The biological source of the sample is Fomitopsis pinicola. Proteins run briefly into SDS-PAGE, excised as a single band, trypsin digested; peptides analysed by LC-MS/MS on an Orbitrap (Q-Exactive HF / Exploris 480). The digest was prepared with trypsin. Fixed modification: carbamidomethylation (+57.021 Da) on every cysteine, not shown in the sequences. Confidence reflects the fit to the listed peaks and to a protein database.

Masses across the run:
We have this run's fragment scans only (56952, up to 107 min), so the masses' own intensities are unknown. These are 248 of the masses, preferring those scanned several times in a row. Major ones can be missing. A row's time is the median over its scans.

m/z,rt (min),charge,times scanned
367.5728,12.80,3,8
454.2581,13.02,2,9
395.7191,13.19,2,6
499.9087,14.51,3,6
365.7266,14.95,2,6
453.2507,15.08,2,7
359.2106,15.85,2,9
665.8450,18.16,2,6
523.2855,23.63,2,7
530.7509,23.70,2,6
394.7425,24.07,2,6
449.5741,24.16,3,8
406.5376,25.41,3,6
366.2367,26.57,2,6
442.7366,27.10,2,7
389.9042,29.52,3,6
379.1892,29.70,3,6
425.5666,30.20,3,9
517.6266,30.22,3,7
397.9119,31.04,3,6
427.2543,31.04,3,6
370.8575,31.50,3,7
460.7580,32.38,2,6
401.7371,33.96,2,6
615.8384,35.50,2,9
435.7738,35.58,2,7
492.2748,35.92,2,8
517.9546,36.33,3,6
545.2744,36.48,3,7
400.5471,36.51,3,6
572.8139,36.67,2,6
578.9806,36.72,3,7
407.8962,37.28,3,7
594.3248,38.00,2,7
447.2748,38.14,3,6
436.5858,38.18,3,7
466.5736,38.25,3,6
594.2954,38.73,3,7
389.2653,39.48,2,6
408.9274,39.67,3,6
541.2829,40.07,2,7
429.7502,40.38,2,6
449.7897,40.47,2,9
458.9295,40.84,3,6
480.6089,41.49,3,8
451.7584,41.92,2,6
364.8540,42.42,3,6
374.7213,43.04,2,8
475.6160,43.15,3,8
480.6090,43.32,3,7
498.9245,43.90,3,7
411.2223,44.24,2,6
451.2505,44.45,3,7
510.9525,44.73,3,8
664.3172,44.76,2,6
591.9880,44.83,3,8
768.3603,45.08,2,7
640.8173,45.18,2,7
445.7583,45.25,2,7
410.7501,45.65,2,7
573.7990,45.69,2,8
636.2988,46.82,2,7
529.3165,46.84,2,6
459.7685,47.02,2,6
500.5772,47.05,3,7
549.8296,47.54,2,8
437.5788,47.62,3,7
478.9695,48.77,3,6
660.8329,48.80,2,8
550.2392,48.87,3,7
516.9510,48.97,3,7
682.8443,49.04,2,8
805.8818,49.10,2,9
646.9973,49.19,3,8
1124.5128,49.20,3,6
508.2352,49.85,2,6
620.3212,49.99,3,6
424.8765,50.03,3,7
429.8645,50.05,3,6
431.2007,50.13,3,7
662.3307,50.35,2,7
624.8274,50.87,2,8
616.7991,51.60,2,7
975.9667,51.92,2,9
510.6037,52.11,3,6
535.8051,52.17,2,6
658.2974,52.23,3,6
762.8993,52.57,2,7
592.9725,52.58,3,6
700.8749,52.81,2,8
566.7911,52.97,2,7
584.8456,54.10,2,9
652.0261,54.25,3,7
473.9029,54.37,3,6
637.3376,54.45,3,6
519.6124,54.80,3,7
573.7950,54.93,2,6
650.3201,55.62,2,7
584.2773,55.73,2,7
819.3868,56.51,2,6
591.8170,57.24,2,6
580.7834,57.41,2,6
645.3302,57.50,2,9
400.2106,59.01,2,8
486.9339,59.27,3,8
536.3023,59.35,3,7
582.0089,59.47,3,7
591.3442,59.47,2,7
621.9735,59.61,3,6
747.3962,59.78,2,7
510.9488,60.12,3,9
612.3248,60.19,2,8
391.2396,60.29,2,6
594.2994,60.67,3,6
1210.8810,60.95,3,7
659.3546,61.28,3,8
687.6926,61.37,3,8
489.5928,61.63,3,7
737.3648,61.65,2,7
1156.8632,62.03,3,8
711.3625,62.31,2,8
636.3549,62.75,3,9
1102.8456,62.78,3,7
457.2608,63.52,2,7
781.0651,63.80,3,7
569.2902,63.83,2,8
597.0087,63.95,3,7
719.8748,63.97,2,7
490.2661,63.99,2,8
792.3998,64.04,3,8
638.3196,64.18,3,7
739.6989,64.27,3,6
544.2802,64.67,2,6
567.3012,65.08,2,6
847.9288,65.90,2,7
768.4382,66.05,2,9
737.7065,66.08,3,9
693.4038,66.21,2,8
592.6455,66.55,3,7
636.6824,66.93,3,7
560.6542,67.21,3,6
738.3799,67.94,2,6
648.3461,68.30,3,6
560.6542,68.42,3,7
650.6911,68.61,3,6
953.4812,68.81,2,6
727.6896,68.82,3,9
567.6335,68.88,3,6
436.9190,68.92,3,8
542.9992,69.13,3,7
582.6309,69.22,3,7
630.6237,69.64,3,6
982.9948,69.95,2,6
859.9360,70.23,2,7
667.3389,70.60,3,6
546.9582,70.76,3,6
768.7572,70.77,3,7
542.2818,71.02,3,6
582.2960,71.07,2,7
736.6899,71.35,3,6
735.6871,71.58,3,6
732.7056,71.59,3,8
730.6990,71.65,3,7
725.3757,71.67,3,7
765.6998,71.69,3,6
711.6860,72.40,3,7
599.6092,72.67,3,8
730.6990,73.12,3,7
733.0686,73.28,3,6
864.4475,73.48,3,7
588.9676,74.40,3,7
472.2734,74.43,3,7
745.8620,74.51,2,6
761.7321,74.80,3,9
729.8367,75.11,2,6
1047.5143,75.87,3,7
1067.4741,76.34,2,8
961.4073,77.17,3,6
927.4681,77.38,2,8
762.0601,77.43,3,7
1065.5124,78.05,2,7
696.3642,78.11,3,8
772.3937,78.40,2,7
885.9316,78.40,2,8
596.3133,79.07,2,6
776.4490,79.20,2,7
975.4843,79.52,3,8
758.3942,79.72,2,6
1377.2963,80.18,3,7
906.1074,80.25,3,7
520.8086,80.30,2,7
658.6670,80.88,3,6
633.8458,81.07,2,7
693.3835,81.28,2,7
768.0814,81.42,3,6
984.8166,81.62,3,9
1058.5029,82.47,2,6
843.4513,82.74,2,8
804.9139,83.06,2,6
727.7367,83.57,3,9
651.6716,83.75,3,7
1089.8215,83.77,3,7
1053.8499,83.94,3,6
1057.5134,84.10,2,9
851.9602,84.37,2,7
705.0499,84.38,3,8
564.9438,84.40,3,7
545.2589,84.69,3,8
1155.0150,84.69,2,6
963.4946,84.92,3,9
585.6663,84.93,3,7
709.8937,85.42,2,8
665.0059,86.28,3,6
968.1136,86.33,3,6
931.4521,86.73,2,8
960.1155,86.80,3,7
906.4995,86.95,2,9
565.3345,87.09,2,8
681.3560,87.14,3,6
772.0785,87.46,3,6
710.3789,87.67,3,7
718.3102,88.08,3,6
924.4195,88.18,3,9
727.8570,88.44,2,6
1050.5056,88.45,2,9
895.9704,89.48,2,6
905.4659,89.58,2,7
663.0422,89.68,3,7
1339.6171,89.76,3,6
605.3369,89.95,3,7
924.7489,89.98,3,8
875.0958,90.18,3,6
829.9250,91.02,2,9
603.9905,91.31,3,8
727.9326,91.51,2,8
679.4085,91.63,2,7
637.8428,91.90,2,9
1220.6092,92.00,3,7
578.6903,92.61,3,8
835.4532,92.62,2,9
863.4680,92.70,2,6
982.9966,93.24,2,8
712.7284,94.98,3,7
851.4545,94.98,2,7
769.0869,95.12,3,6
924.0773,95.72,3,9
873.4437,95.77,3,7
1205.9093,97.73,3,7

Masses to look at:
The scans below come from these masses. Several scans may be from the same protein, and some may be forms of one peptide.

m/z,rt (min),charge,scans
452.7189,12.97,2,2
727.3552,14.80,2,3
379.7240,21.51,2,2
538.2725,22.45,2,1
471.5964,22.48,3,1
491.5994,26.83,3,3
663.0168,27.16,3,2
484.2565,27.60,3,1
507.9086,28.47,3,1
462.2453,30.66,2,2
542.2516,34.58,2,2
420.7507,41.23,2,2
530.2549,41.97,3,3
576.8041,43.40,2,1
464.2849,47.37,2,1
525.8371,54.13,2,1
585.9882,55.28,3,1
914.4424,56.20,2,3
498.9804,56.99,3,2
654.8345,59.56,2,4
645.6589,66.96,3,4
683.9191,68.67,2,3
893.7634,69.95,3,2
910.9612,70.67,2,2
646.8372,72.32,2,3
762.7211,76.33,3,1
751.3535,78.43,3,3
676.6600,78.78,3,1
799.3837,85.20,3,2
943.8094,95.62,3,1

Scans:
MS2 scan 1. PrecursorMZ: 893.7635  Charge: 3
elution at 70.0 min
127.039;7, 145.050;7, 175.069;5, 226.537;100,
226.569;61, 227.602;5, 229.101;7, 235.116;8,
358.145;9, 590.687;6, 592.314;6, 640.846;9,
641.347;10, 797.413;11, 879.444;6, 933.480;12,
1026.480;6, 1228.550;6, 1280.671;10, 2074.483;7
Top candidate: TAPMEVEAQEPTDPHLAVTLENMR
ID confidence: 60%
Other candidates: nothing close
Peaks accounted for: {"y8": 933.480, "y10++": 592.314, "y11": 1280.671, "y11++": 640.846, "y14++": 797.413, "y11++ 13C": 641.347}

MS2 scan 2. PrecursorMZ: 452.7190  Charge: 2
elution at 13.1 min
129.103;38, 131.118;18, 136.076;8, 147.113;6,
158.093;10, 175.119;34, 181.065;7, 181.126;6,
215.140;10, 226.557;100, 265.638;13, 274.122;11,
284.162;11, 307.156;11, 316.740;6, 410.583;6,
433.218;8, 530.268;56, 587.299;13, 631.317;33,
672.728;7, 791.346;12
Top candidate: ICTPGSGGR
ID confidence: 99%
Other candidates: nothing close
Peaks accounted for: {"y1": 175.119, "y5": 433.218, "y6": 530.268, "y6++": 265.638, "y7": 631.317, "y8": 791.346, "b2": 274.122, "y1-NH3": 158.093, "y7-H2O++": 307.156}

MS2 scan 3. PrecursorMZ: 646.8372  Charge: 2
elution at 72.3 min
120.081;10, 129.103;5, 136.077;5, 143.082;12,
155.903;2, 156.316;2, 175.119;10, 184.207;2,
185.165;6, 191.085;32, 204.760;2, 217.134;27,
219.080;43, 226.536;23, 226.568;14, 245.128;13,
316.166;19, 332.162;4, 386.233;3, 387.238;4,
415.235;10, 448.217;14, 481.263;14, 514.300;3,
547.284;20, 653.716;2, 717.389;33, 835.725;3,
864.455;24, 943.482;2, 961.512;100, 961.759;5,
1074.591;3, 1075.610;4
Top candidate: SMIPFAVVGSER
ID confidence: 99%
Other candidates: nothing close
Peaks accounted for: {"y1": 175.119, "y4": 448.217, "y5": 547.284, "y7": 717.389, "y8": 864.455, "y9": 961.512, "y9++": 481.263, "y10": 1074.591, "b2": 219.080, "b3": 332.162, "a2": 191.085, "int. PF-CO": 217.134, "int. PF": 245.128, "int. PFA": 316.166, "int. PFAV": 415.235, "int. PFAVV": 514.300, "imm. F": 120.081}

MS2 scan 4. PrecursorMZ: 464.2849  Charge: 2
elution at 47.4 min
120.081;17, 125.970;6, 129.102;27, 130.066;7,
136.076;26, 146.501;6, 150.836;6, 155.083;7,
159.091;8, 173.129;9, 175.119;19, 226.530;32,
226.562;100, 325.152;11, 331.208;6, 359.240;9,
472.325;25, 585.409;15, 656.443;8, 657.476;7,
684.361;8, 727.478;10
Top candidate: EAAAILLAR
ID confidence: 99%
Other candidates: nothing close
Peaks accounted for: {"y1": 175.119, "y3": 359.240, "y4": 472.325, "y5": 585.409, "y6": 656.443, "y7": 727.478, "b4-H2O": 325.152}

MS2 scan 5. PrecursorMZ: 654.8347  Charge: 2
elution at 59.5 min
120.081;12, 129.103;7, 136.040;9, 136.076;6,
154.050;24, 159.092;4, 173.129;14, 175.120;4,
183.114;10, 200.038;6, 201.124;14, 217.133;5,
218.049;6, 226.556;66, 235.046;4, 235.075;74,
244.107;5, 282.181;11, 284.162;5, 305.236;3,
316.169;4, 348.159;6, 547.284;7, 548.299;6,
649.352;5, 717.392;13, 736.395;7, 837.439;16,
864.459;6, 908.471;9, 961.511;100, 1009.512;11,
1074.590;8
Relative to scan 3, the neutral mass is about 15.99 Da heavier. Recurring here: scan 3's y1, y5, y7, y8, y9 and y10. Moved by the same mass: scan 3's b2 to 235.075, b3 to 348.159.
Top candidate: SM(ox)IPFAVVGSER
ID confidence: 99%
Other candidates: nothing close
Peaks accounted for: {"y1": 175.120, "y5": 547.284, "y7": 717.392, "y8": 864.459, "y9": 961.511, "y10": 1074.590, "b2": 235.075, "b3": 348.159, "b3-CH4SO": 284.162, "imm. F": 120.081}

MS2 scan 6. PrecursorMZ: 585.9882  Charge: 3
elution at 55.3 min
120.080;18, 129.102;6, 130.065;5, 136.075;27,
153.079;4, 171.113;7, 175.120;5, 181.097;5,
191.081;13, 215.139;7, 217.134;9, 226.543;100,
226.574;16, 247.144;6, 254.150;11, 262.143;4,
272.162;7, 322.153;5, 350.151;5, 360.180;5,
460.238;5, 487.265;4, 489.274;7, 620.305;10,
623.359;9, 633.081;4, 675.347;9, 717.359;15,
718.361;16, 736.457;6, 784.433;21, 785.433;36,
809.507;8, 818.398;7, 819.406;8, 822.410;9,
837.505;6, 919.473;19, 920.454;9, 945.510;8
Top candidate: AQRPAVLTPFADNLSR
ID confidence: 90%
Other candidates: nothing close
Peaks accounted for: {"y1": 175.120, "y4": 489.274, "y6": 675.347, "y7": 822.410, "y8": 919.473, "y8++": 460.238, "b6": 623.359, "b7": 736.457, "b8": 837.505, "a8": 809.507, "imm. F": 120.080}

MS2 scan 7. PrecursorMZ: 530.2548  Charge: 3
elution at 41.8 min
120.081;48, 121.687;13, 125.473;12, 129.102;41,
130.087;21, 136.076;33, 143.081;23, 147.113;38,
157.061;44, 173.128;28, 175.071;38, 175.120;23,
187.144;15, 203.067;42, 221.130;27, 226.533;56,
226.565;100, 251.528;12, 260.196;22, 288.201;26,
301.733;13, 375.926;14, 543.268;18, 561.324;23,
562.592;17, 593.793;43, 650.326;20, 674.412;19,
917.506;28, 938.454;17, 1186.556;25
Top candidate: SDSLTFEERETFK
ID confidence: 99%
Other candidates: nothing close
Peaks accounted for: {"y1": 147.113, "y7": 938.454, "y8++": 543.268, "y9++": 593.793, "y10++": 650.326, "b2": 203.067, "y1-H2O": 129.102, "y1-NH3": 130.087, "a2": 175.071, "imm. F": 120.081}

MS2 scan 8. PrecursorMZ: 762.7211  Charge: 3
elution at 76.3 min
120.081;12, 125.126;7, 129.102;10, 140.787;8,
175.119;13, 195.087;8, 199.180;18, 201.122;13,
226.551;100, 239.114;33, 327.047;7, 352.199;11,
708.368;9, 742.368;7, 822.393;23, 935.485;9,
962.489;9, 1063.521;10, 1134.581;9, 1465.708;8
Top candidate: THLQDLIETTAQIHYEAFR
ID confidence: 99%
Other candidates: nothing close
Peaks accounted for: {"y1": 175.119, "y6": 822.393, "y7": 935.485, "y8": 1063.521, "y9": 1134.581, "y12": 1465.708, "b2": 239.114, "b3": 352.199, "b6": 708.368, "imm. F": 120.081}

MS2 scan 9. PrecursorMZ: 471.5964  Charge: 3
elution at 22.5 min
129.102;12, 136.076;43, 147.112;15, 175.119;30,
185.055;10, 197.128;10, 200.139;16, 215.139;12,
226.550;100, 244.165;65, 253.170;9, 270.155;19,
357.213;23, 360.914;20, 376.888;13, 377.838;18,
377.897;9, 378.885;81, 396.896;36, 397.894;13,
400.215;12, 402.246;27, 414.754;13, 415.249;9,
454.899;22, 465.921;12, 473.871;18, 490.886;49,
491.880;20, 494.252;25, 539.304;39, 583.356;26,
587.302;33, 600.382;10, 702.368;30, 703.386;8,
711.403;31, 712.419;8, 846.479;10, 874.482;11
Top candidate: IRAELQYHNIR
ID confidence: 99%
Other candidates: nothing close
Peaks accounted for: {"y1": 175.119, "y3": 402.246, "y4": 539.304, "y4++": 270.155, "y5": 702.368, "b5": 583.356, "b7": 874.482, "a7": 846.479, "parent-NH3+++": 465.921, "imm. Y": 136.076}

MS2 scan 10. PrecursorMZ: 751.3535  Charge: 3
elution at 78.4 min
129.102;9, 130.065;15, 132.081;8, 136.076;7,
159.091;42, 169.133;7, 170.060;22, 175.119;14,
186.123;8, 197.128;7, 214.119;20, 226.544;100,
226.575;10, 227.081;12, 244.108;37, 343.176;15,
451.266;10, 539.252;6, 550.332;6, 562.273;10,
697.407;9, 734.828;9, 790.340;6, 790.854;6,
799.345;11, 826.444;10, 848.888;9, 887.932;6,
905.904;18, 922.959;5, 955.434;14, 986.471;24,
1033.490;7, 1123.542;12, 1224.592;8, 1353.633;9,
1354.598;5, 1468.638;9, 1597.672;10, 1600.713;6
Top candidate: WGVVNVEDETHCEFVYLR
ID confidence: 99%
Other candidates: nothing close
Peaks accounted for: {"y1": 175.119, "y3": 451.266, "y4": 550.332, "y5": 697.407, "y6": 826.444, "y7": 986.471, "y8": 1123.542, "y8++": 562.273, "y9": 1224.592, "y10": 1353.633, "y11": 1468.638, "y11++": 734.828, "y12": 1597.672, "y12++": 799.345, "y13++": 848.888, "y14++": 905.904, "y15++": 955.434, "y17++": 1033.490, "b2": 244.108, "b3": 343.176, "y12-H2O++": 790.340, "b5-NH3": 539.252, "int. VN-CO": 186.123, "int. VN": 214.119, "imm. Y": 136.076, "imm. W": 159.091}

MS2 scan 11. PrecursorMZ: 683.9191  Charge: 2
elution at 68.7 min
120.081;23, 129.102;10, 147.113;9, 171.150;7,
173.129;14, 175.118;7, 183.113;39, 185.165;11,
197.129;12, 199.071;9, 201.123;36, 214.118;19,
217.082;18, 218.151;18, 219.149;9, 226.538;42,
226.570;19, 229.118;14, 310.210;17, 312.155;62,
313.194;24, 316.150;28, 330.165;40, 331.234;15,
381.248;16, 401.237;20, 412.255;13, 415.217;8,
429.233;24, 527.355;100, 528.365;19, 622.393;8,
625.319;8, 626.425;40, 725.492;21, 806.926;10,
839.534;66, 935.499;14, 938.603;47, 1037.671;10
Top candidate: LSEVVNVVPVIAK
ID confidence: 99%
Other candidates: nothing close
Peaks accounted for: {"y1": 147.113, "y2": 218.151, "y3": 331.234, "y5": 527.355, "y6": 626.425, "y7": 725.492, "y8": 839.534, "y9": 938.603, "y10": 1037.671, "b2": 201.123, "b3": 330.165, "b4": 429.233, "y1-H2O": 129.102, "b2-H2O": 183.113, "b3-H2O": 312.155, "b6-NH3": 625.319, "a2": 173.129, "a4": 401.237, "int. VP": 197.129, "int. SE-H2O": 199.071, "int. VN": 214.118, "int. SE": 217.082, "int. EV": 229.118, "int. PVI": 310.210, "int. SEV": 316.150, "int. PVIA": 381.248, "int. VVNV": 412.255, "int. SEVV": 415.217}

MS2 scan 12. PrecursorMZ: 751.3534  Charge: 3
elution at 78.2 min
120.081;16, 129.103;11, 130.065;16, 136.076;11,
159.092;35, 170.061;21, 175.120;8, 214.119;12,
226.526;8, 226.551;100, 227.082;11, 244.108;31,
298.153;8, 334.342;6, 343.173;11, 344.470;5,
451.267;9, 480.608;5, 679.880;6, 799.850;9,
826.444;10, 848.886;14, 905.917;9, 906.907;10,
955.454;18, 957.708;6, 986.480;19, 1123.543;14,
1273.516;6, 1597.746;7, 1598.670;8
Same precursor as scan 10 and at about the same time. Recurring here: that scan's y1, y3, y6, y7, y8, y13++, y14++ and y15++.
Top candidate: WGVVNVEDETHCEFVYLR
ID confidence: 99%
Other candidates: nothing close
Peaks accounted for: {"y1": 175.120, "y3": 451.267, "y6": 826.444, "y7": 986.480, "y8": 1123.543, "y13++": 848.886, "y14++": 905.917, "y15++": 955.454, "b2": 244.108, "b3": 343.173, "int. VN": 214.119, "imm. F": 120.081, "imm. Y": 136.076, "imm. W": 159.092}

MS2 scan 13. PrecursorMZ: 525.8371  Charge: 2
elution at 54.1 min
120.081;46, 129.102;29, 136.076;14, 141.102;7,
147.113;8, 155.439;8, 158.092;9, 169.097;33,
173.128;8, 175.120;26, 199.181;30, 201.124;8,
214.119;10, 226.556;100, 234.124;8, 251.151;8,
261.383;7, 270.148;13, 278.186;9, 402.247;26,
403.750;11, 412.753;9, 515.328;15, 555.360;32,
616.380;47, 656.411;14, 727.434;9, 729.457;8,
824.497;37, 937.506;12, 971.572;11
Top candidate: LLPATPLVAR
ID confidence: 95%
Other candidates: nothing close
Peaks accounted for: {"y1": 175.120, "y5": 555.360, "y5++": 278.186, "y6": 656.411, "y7": 727.434, "y8": 824.497, "y8++": 412.753, "y1-NH3": 158.092, "y8-H2O++": 403.750, "a2": 199.181}
Looks chimeric with: VNFDKNQITLGGLR (3+, m/z 525.63): b2 214.119, y4 402.247, y5 515.328, y6 616.380, y7 729.457

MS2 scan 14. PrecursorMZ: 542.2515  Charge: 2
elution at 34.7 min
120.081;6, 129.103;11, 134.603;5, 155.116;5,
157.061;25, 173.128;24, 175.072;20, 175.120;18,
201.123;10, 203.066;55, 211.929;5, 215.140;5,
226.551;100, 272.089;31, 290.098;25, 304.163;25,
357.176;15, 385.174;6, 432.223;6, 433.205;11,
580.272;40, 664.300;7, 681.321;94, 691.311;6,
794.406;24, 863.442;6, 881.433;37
Top candidate: SDSLTFEER
ID confidence: 99%
Other candidates: nothing close
Peaks accounted for: {"y1": 175.120, "y2": 304.163, "y3": 433.205, "y4": 580.272, "y5": 681.321, "y6": 794.406, "y7": 881.433, "b2": 203.066, "b3": 290.098, "y5-NH3": 664.300, "y7-H2O++": 432.223, "b3-H2O": 272.089, "b4-H2O": 385.174, "a2": 175.072, "int. SL-CO": 173.128, "int. SL": 201.123, "int. LT": 215.140, "imm. F": 120.081}

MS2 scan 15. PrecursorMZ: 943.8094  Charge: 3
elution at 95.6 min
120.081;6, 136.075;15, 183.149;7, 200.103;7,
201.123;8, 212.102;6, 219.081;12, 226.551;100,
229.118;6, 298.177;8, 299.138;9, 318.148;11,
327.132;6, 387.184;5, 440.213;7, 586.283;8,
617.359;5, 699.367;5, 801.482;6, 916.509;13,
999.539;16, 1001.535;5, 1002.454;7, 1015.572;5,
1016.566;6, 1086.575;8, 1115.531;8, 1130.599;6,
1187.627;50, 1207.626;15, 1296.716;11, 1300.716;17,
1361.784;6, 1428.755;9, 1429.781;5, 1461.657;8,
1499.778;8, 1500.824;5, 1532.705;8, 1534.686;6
Top candidate: DYDLSSLHAIMSGAAPLSPELTNQVAK selected as M+1
ID confidence: 60%
Other candidates: nothing close
Peaks accounted for: {"y9": 999.539, "y10": 1086.575, "y12": 1296.716, "b9": 1002.454, "b10": 1115.531, "b14": 1461.657, "b15": 1532.705, "y2-NH3": 201.123, "imm. Y": 136.075}

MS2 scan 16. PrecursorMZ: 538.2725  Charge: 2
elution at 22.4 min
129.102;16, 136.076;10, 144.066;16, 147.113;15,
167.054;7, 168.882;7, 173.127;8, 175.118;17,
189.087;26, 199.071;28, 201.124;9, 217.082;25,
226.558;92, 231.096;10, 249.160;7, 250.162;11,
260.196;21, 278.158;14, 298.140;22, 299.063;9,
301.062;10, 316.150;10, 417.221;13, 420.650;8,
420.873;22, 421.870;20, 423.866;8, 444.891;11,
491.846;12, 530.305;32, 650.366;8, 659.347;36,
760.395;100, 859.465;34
Top candidate: DTVTEIQNR
ID confidence: 99%
Other candidates: nothing close
Peaks accounted for: {"y1": 175.118, "y3": 417.221, "y4": 530.305, "y5": 659.347, "y6": 760.395, "y7": 859.465, "b2": 217.082, "b3": 316.150, "b2-H2O": 199.071, "b3-H2O": 298.140, "a2": 189.087, "int. TV-CO": 173.127, "int. TV": 201.124, "int. TE": 231.096}

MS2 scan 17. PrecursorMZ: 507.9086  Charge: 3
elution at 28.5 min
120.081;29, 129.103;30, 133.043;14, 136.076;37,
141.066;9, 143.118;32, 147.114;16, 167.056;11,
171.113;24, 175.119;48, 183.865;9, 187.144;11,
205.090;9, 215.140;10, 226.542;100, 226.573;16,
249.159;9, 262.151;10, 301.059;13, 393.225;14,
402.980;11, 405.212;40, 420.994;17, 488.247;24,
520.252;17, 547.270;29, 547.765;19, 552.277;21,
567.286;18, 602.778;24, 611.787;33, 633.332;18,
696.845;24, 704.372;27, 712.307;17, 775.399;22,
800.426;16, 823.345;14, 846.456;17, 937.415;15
Top candidate: EGLERPQCFTER
ID confidence: 99%
Other candidates: nothing close
Peaks accounted for: {"y1": 175.119, "y3": 405.212, "y4": 552.277, "y5": 712.307, "y7": 937.415, "y8++": 547.270, "y9++": 611.787, "y11++": 696.845, "y6-NH3": 823.345, "y9-H2O++": 602.778, "b5-H2O": 567.286, "imm. F": 120.081, "imm. C(cam)": 133.043}

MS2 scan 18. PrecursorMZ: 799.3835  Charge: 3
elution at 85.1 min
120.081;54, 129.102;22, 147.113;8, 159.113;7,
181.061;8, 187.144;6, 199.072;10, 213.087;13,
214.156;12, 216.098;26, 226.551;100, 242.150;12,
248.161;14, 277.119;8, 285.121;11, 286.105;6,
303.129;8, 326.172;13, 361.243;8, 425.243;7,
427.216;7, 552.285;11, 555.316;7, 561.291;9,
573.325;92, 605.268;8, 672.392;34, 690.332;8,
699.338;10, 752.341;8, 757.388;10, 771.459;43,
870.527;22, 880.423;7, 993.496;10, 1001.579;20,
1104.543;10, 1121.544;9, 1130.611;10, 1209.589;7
Top candidate: SQSVEDSVNQLTDHVFSFTQK
ID confidence: 90%
Other candidates: nothing close
Peaks accounted for: {"y1": 147.113, "y6": 757.388, "y10": 1209.589, "b2": 216.098, "b3": 303.129, "y1-H2O": 129.102, "b2-NH3": 199.072, "b3-H2O": 285.121, "b3-NH3": 286.105, "imm. F": 120.081}

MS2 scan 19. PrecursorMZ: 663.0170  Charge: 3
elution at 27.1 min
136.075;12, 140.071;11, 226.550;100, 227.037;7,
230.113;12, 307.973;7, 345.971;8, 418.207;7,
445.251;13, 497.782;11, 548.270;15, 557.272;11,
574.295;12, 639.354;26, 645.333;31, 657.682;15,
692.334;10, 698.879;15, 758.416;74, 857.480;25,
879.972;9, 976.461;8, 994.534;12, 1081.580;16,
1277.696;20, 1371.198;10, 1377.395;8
Top candidate: QTTEIHPVSHVIAENGVR
ID confidence: 99%
Other candidates: nothing close
Peaks accounted for: {"y4": 445.251, "y5": 574.295, "y6": 645.333, "y7": 758.416, "y8": 857.480, "y9": 994.534, "y10": 1081.580, "y12": 1277.696, "y12++": 639.354, "b2": 230.113, "y5-NH3": 557.272, "y13-H2O++": 698.879, "b6-H2O": 692.334}

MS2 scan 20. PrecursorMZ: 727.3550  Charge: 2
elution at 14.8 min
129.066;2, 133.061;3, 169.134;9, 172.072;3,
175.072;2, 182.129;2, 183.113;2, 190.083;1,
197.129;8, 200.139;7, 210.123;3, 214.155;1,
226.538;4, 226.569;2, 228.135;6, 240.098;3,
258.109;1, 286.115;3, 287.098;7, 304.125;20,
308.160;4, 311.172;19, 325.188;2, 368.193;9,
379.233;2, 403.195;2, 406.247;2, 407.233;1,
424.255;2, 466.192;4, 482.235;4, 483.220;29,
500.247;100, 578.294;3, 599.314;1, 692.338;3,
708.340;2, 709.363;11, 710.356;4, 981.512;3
Top candidate: EQTNPRPPAAQSSA
ID confidence: 60%
Other candidates: nothing close
Peaks accounted for: {"y10": 981.512, "b2": 258.109, "y8-H2O": 710.356, "b2-H2O": 240.098, "b6-H2O": 708.340, "b7-H2O++": 403.195}

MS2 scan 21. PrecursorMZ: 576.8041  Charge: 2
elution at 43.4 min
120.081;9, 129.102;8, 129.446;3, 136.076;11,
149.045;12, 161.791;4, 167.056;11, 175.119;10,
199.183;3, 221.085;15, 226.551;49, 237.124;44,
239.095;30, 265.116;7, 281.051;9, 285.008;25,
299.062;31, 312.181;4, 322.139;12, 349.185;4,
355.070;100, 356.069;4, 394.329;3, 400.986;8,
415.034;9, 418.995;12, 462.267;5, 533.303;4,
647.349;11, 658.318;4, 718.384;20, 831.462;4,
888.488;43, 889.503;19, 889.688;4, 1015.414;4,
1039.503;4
Top candidate: TYGLANAISSR
ID confidence: 99%
Other candidates: nothing close
Peaks accounted for: {"y1": 175.119, "y3": 349.185, "y4": 462.267, "y5": 533.303, "y6": 647.349, "y7": 718.384, "y8": 831.462, "y9": 888.488, "b2": 265.116, "b3": 322.139, "a2": 237.124, "imm. Y": 136.076}

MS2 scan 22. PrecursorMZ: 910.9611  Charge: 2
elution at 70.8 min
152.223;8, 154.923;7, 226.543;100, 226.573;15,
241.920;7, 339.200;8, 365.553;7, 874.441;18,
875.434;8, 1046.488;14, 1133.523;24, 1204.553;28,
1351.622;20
Top candidate: GVSILFASGDGGVSGVQDR
ID confidence: 90%
Other candidates: nothing close
Peaks accounted for: {"y9": 874.441, "y11": 1046.488, "y12": 1133.523, "y13": 1204.553, "y14": 1351.622, "b4-H2O": 339.200}

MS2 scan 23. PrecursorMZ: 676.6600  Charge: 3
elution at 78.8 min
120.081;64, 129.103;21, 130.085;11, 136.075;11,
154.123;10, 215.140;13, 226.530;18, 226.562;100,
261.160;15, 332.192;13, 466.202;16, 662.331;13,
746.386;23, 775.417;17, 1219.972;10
Top candidate: DVHNPVLFECAWEVANK
ID confidence: 90%
Other candidates: nothing close
Peaks accounted for: {"y2": 261.160, "y3": 332.192, "y6": 746.386, "b4": 466.202, "b6": 662.331, "b7": 775.417, "y1-H2O": 129.103, "y1-NH3": 130.085, "imm. F": 120.081}

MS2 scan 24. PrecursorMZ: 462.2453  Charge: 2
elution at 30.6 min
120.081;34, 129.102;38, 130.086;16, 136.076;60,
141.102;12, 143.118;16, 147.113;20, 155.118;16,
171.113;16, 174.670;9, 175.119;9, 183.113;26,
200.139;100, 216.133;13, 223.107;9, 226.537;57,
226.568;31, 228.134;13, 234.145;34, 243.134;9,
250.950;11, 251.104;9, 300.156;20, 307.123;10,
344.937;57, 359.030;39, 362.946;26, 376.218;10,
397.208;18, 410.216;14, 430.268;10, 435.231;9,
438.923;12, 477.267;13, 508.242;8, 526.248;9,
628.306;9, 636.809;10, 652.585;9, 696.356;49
Top candidate: NLGIEYSK
ID confidence: 99%
Other candidates: nothing close
Peaks accounted for: {"y1": 147.113, "y2": 234.145, "y3": 397.208, "y4": 526.248, "y6": 696.356, "b2": 228.134, "y1-H2O": 129.102, "y1-NH3": 130.086, "y2-H2O": 216.133, "y4-H2O": 508.242, "a2": 200.139, "int. GIE": 300.156, "imm. Y": 136.076}

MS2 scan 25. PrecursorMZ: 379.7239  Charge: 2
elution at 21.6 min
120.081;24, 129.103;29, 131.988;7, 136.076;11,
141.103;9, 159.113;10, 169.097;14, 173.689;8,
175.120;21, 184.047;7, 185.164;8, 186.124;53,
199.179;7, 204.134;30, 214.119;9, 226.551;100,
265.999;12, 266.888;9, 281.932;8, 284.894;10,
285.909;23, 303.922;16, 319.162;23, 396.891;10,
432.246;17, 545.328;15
Top candidate: NVIIDGK
ID confidence: 85%
Other candidates: nothing close
Peaks accounted for: {"y2": 204.134, "y3": 319.162, "y4": 432.246, "y5": 545.328, "b2": 214.119, "y1-H2O": 129.103, "a2": 186.124}

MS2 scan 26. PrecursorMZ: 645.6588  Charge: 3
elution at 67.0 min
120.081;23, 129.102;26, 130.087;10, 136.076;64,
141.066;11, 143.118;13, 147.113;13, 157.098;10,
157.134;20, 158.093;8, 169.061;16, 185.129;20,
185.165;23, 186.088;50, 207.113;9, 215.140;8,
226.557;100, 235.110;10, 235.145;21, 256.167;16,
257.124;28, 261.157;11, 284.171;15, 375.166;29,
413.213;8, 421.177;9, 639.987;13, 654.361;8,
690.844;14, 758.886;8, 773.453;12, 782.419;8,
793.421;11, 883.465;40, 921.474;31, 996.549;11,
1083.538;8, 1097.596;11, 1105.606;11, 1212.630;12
Top candidate: ANAYVGFDTITQQIEHK
ID confidence: 99%
Other candidates: nothing close
Peaks accounted for: {"y1": 147.113, "y2": 284.171, "y3": 413.213, "y3++": 207.113, "y5": 654.361, "y6": 782.419, "y7": 883.465, "y8": 996.549, "y9": 1097.596, "y10": 1212.630, "b2": 186.088, "b3": 257.124, "y1-H2O": 129.102, "y1-NH3": 130.087, "b2-NH3": 169.061, "a2": 158.093, "parent-NH3+++": 639.987, "int. VG": 157.098, "int. TI": 215.140, "int. AY": 235.110, "imm. F": 120.081, "imm. Y": 136.076}

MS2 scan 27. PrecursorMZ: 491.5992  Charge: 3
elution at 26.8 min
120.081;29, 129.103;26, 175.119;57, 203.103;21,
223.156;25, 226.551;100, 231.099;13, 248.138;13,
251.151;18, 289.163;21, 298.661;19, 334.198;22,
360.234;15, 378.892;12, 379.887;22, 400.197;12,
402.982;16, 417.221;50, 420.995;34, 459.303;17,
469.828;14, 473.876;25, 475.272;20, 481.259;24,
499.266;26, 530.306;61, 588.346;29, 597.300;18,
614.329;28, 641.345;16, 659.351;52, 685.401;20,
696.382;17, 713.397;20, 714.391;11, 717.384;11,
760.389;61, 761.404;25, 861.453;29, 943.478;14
Compared with scan 16, the neutral mass is about 397.25 Da heavier. Shared peaks include scan 16's y1, y3, y4, y5 and y6. Moved by the same mass: that scan's b2 to 614.329 (b5 here), b3 to 713.397 (b6 here).
Top candidate: QLRDTVTEIQNR
ID confidence: 99%
Other candidates: nothing close
Peaks accounted for: {"y1": 175.119, "y2": 289.163, "y3": 417.221, "y4": 530.306, "y5": 659.351, "y6": 760.389, "b5": 614.329, "b6": 713.397, "b8": 943.478, "y3-NH3": 400.197, "y5-H2O": 641.345, "b4-H2O++": 248.138, "b5-NH3": 597.300, "b5-H2O++": 298.661, "a6": 685.401, "int. TE-CO": 203.103, "int. TE": 231.099}
Looks chimeric with: HITFIGSEEVGRK (3+, m/z 491.60): b2 251.151, y3 360.234, y4 459.303, b4 499.266, y5 588.346

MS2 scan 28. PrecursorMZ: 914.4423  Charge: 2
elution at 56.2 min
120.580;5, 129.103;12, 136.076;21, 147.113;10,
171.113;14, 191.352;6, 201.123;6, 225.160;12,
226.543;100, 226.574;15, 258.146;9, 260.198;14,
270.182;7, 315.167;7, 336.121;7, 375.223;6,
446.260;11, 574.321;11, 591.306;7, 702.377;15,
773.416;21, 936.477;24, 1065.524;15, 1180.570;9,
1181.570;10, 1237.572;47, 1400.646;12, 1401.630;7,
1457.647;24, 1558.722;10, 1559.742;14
Top candidate: LGVTGYGDEYAQQADLK
ID confidence: 99%
Other candidates: nothing close
Peaks accounted for: {"y1": 147.113, "y2": 260.198, "y3": 375.223, "y4": 446.260, "y5": 574.321, "y6": 702.377, "y7": 773.416, "y8": 936.477, "y9": 1065.524, "y10": 1180.570, "y11": 1237.572, "y12": 1400.646, "y13": 1457.647, "y14": 1558.722, "b2": 171.113, "b3": 270.182, "b6": 591.306, "y1-H2O": 129.103, "int. VT": 201.123, "int. GVT": 258.146, "int. GVTG": 315.167, "int. YGD": 336.121, "imm. Y": 136.076, "y10 13C": 1181.570}

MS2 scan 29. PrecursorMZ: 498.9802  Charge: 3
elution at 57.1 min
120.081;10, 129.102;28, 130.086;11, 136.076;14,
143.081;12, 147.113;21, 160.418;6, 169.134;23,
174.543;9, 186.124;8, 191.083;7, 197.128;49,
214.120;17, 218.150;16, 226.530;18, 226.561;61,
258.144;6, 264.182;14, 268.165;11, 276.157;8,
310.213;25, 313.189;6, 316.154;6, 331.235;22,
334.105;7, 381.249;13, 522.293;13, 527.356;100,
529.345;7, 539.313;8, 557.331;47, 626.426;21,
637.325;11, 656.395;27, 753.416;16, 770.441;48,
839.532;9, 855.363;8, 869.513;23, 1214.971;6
Relative to scan 11, the neutral mass is about 128.10 Da heavier. Recurring here: that scan's y1, y2, y3, y5, y6 and y8. Shifted by that mass: scan 11's b4 to 557.331 (b5 here).
Top candidate: KLSEVVNVVPVIAK
ID confidence: 99%
Other candidates: nothing close
Peaks accounted for: {"y1": 147.113, "y2": 218.150, "y3": 331.235, "y5": 527.356, "y5++": 264.182, "y6": 626.426, "y8": 839.532, "b5": 557.331, "b6": 656.395, "b7": 770.441, "b8": 869.513, "y1-H2O": 129.102, "y1-NH3": 130.086, "b5-H2O": 539.313, "b7-NH3": 753.416, "int. VP-CO": 169.134, "int. VN-CO": 186.124, "int. VP": 197.128, "int. VN": 214.120, "int. PVI": 310.213, "int. VVN": 313.189, "int. PVIA": 381.249}

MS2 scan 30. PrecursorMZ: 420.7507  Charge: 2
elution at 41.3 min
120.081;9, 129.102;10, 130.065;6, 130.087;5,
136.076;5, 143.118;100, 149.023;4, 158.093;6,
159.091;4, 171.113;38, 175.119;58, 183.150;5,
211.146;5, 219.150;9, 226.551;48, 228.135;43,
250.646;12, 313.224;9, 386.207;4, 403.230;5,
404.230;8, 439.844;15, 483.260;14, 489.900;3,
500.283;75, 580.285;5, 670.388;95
Top candidate: AVGLPLDR
ID confidence: 80%
Other candidates: nothing close
Peaks accounted for: {"y1": 175.119, "y3": 403.230, "y4": 500.283, "y4++": 250.646, "y6": 670.388, "b2": 171.113, "b3": 228.135, "y1-NH3": 158.093, "y3-NH3": 386.207, "y4-NH3": 483.260, "a2": 143.118, "int. LP-CO": 183.150, "int. LP": 211.146}

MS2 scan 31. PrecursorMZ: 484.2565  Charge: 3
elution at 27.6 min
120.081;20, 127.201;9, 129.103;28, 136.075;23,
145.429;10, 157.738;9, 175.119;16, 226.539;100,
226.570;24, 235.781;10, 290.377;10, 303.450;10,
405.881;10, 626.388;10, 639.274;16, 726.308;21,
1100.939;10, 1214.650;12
Top candidate: TKVPVTVSEYGDR
ID confidence: 90%
Other candidates: nothing close
Peaks accounted for: {"y1": 175.119, "y5": 639.274, "y6": 726.308, "b6": 626.388, "imm. Y": 136.075}

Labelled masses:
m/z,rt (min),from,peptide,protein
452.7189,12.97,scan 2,ICTPGSGGR,Acetyl-CoA synthetase-like protein (S8EBM3)
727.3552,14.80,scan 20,EQTNPRPPAAQSSA (uncertain),"Septin-type G domain-containing protein (S8FL02), if the peptide is right"
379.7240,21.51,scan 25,NVIIDGK,Septin-type G domain-containing protein (S8FL02)
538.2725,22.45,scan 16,DTVTEIQNR,Glycogen [starch] synthase (S8E491)
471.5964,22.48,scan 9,IRAELQYHNIR,Septin-type G domain-containing protein (S8FL02)
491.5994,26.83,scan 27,QLRDTVTEIQNR,Glycogen [starch] synthase (S8E491)
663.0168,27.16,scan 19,QTTEIHPVSHVIAENGVR,Septin-type G domain-containing protein (S8FL02)
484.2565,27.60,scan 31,TKVPVTVSEYGDR,Glycogen [starch] synthase (S8E491)
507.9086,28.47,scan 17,EGLERPQCFTER,Acetyl-CoA synthetase-like protein (S8EBM3)
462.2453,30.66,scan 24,NLGIEYSK,Glycogen [starch] synthase (S8E491)
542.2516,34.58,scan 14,SDSLTFEER,Septin-type G domain-containing protein (S8FL02)
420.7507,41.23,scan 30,AVGLPLDR (uncertain),"Acetyl-CoA synthetase-like protein (S8EBM3), if the peptide is right"
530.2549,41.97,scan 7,SDSLTFEERETFK,Septin-type G domain-containing protein (S8FL02)
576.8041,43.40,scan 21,TYGLANAISSR,Acetyl-CoA synthetase-like protein (S8EBM3)
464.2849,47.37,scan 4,EAAAILLAR,Uncharacterized protein (S8G4S6)
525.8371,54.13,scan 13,LLPATPLVAR,Uncharacterized protein (S8G4S6)
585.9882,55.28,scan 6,AQRPAVLTPFADNLSR,Uncharacterized protein (S8G4S6)
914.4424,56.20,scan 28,LGVTGYGDEYAQQADLK,tripeptidyl-peptidase II (S8G5Q6)
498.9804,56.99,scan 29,KLSEVVNVVPVIAK,Septin-type G domain-containing protein (S8FL02)
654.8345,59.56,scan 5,SM(ox)IPFAVVGSER,Septin-type G domain-containing protein (S8FL02)
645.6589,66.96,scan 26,ANAYVGFDTITQQIEHK,Septin-type G domain-containing protein (S8FL02)
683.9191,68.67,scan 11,LSEVVNVVPVIAK,Septin-type G domain-containing protein (S8FL02)
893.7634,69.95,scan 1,TAPMEVEAQEPTDPHLAVTLENMR (uncertain),"Glycogen [starch] synthase (S8E491), if the peptide is right"
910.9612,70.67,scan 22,GVSILFASGDGGVSGVQDR,tripeptidyl-peptidase II (S8G5Q6)
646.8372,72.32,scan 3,SMIPFAVVGSER,Septin-type G domain-containing protein (S8FL02)
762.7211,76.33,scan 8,THLQDLIETTAQIHYEAFR,Septin-type G domain-containing protein (S8FL02)
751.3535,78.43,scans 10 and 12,WGVVNVEDETHCEFVYLR,Septin-type G domain-containing protein (S8FL02)
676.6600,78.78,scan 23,DVHNPVLFECAWEVANK,Glycogen [starch] synthase (S8E491)
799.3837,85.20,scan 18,SQSVEDSVNQLTDHVFSFTQK,Glycogen [starch] synthase (S8E491)
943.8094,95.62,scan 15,DYDLSSLHAIMSGAAPLSPELTNQVAK selected as M+1 (uncertain),"Acetyl-CoA synthetase-like protein (S8EBM3), if the peptide is right"

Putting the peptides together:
- Scans 2, 17 and 21: 3 peptides of Acetyl-CoA synthetase-like protein (FOMPIDRAFT_1144338, S8EBM3, Fomitopsis schrenkii). These scans cover residues 62-72, 176-187 and 372-380 of its 581 residues. Scans 15 and 30 may belong here too.
- Scans 3, 5, 7, 8, 9, 10, 11, 12, 14, 19, 25, 26 and 29: 11 peptides of Septin-type G domain-containing protein (FOMPIDRAFT_1024398, S8FL02, Fomitopsis schrenkii). These scans cover residues 13-29, 76-93, 170-196, 199-209, 231-249, 258-275 and 281-299 of its 321 residues. Scan 20 may belong here too.
- Scans 4, 6 and 13: 3 peptides of Uncharacterized protein (FOMPIDRAFT_1027415, S8G4S6, Fomitopsis schrenkii). These scans cover residues 203-211, 302-311 and 470-485 of its 1157 residues.
- Scans 16, 18, 23, 24, 27 and 31: 6 peptides of Glycogen [starch] synthase (FOMPIDRAFT_1024034, S8E491, Fomitopsis schrenkii). These scans cover residues 7-23, 33-45, 371-382, 545-565 and 588-595 of its 736 residues. Scan 1 may belong here too.
- Scans 22 and 28: 2 peptides of tripeptidyl-peptidase II (FOMPIDRAFT_83202, S8G5Q6, Fomitopsis schrenkii). These scans cover residues 236-252 and 369-387 of its 568 residues.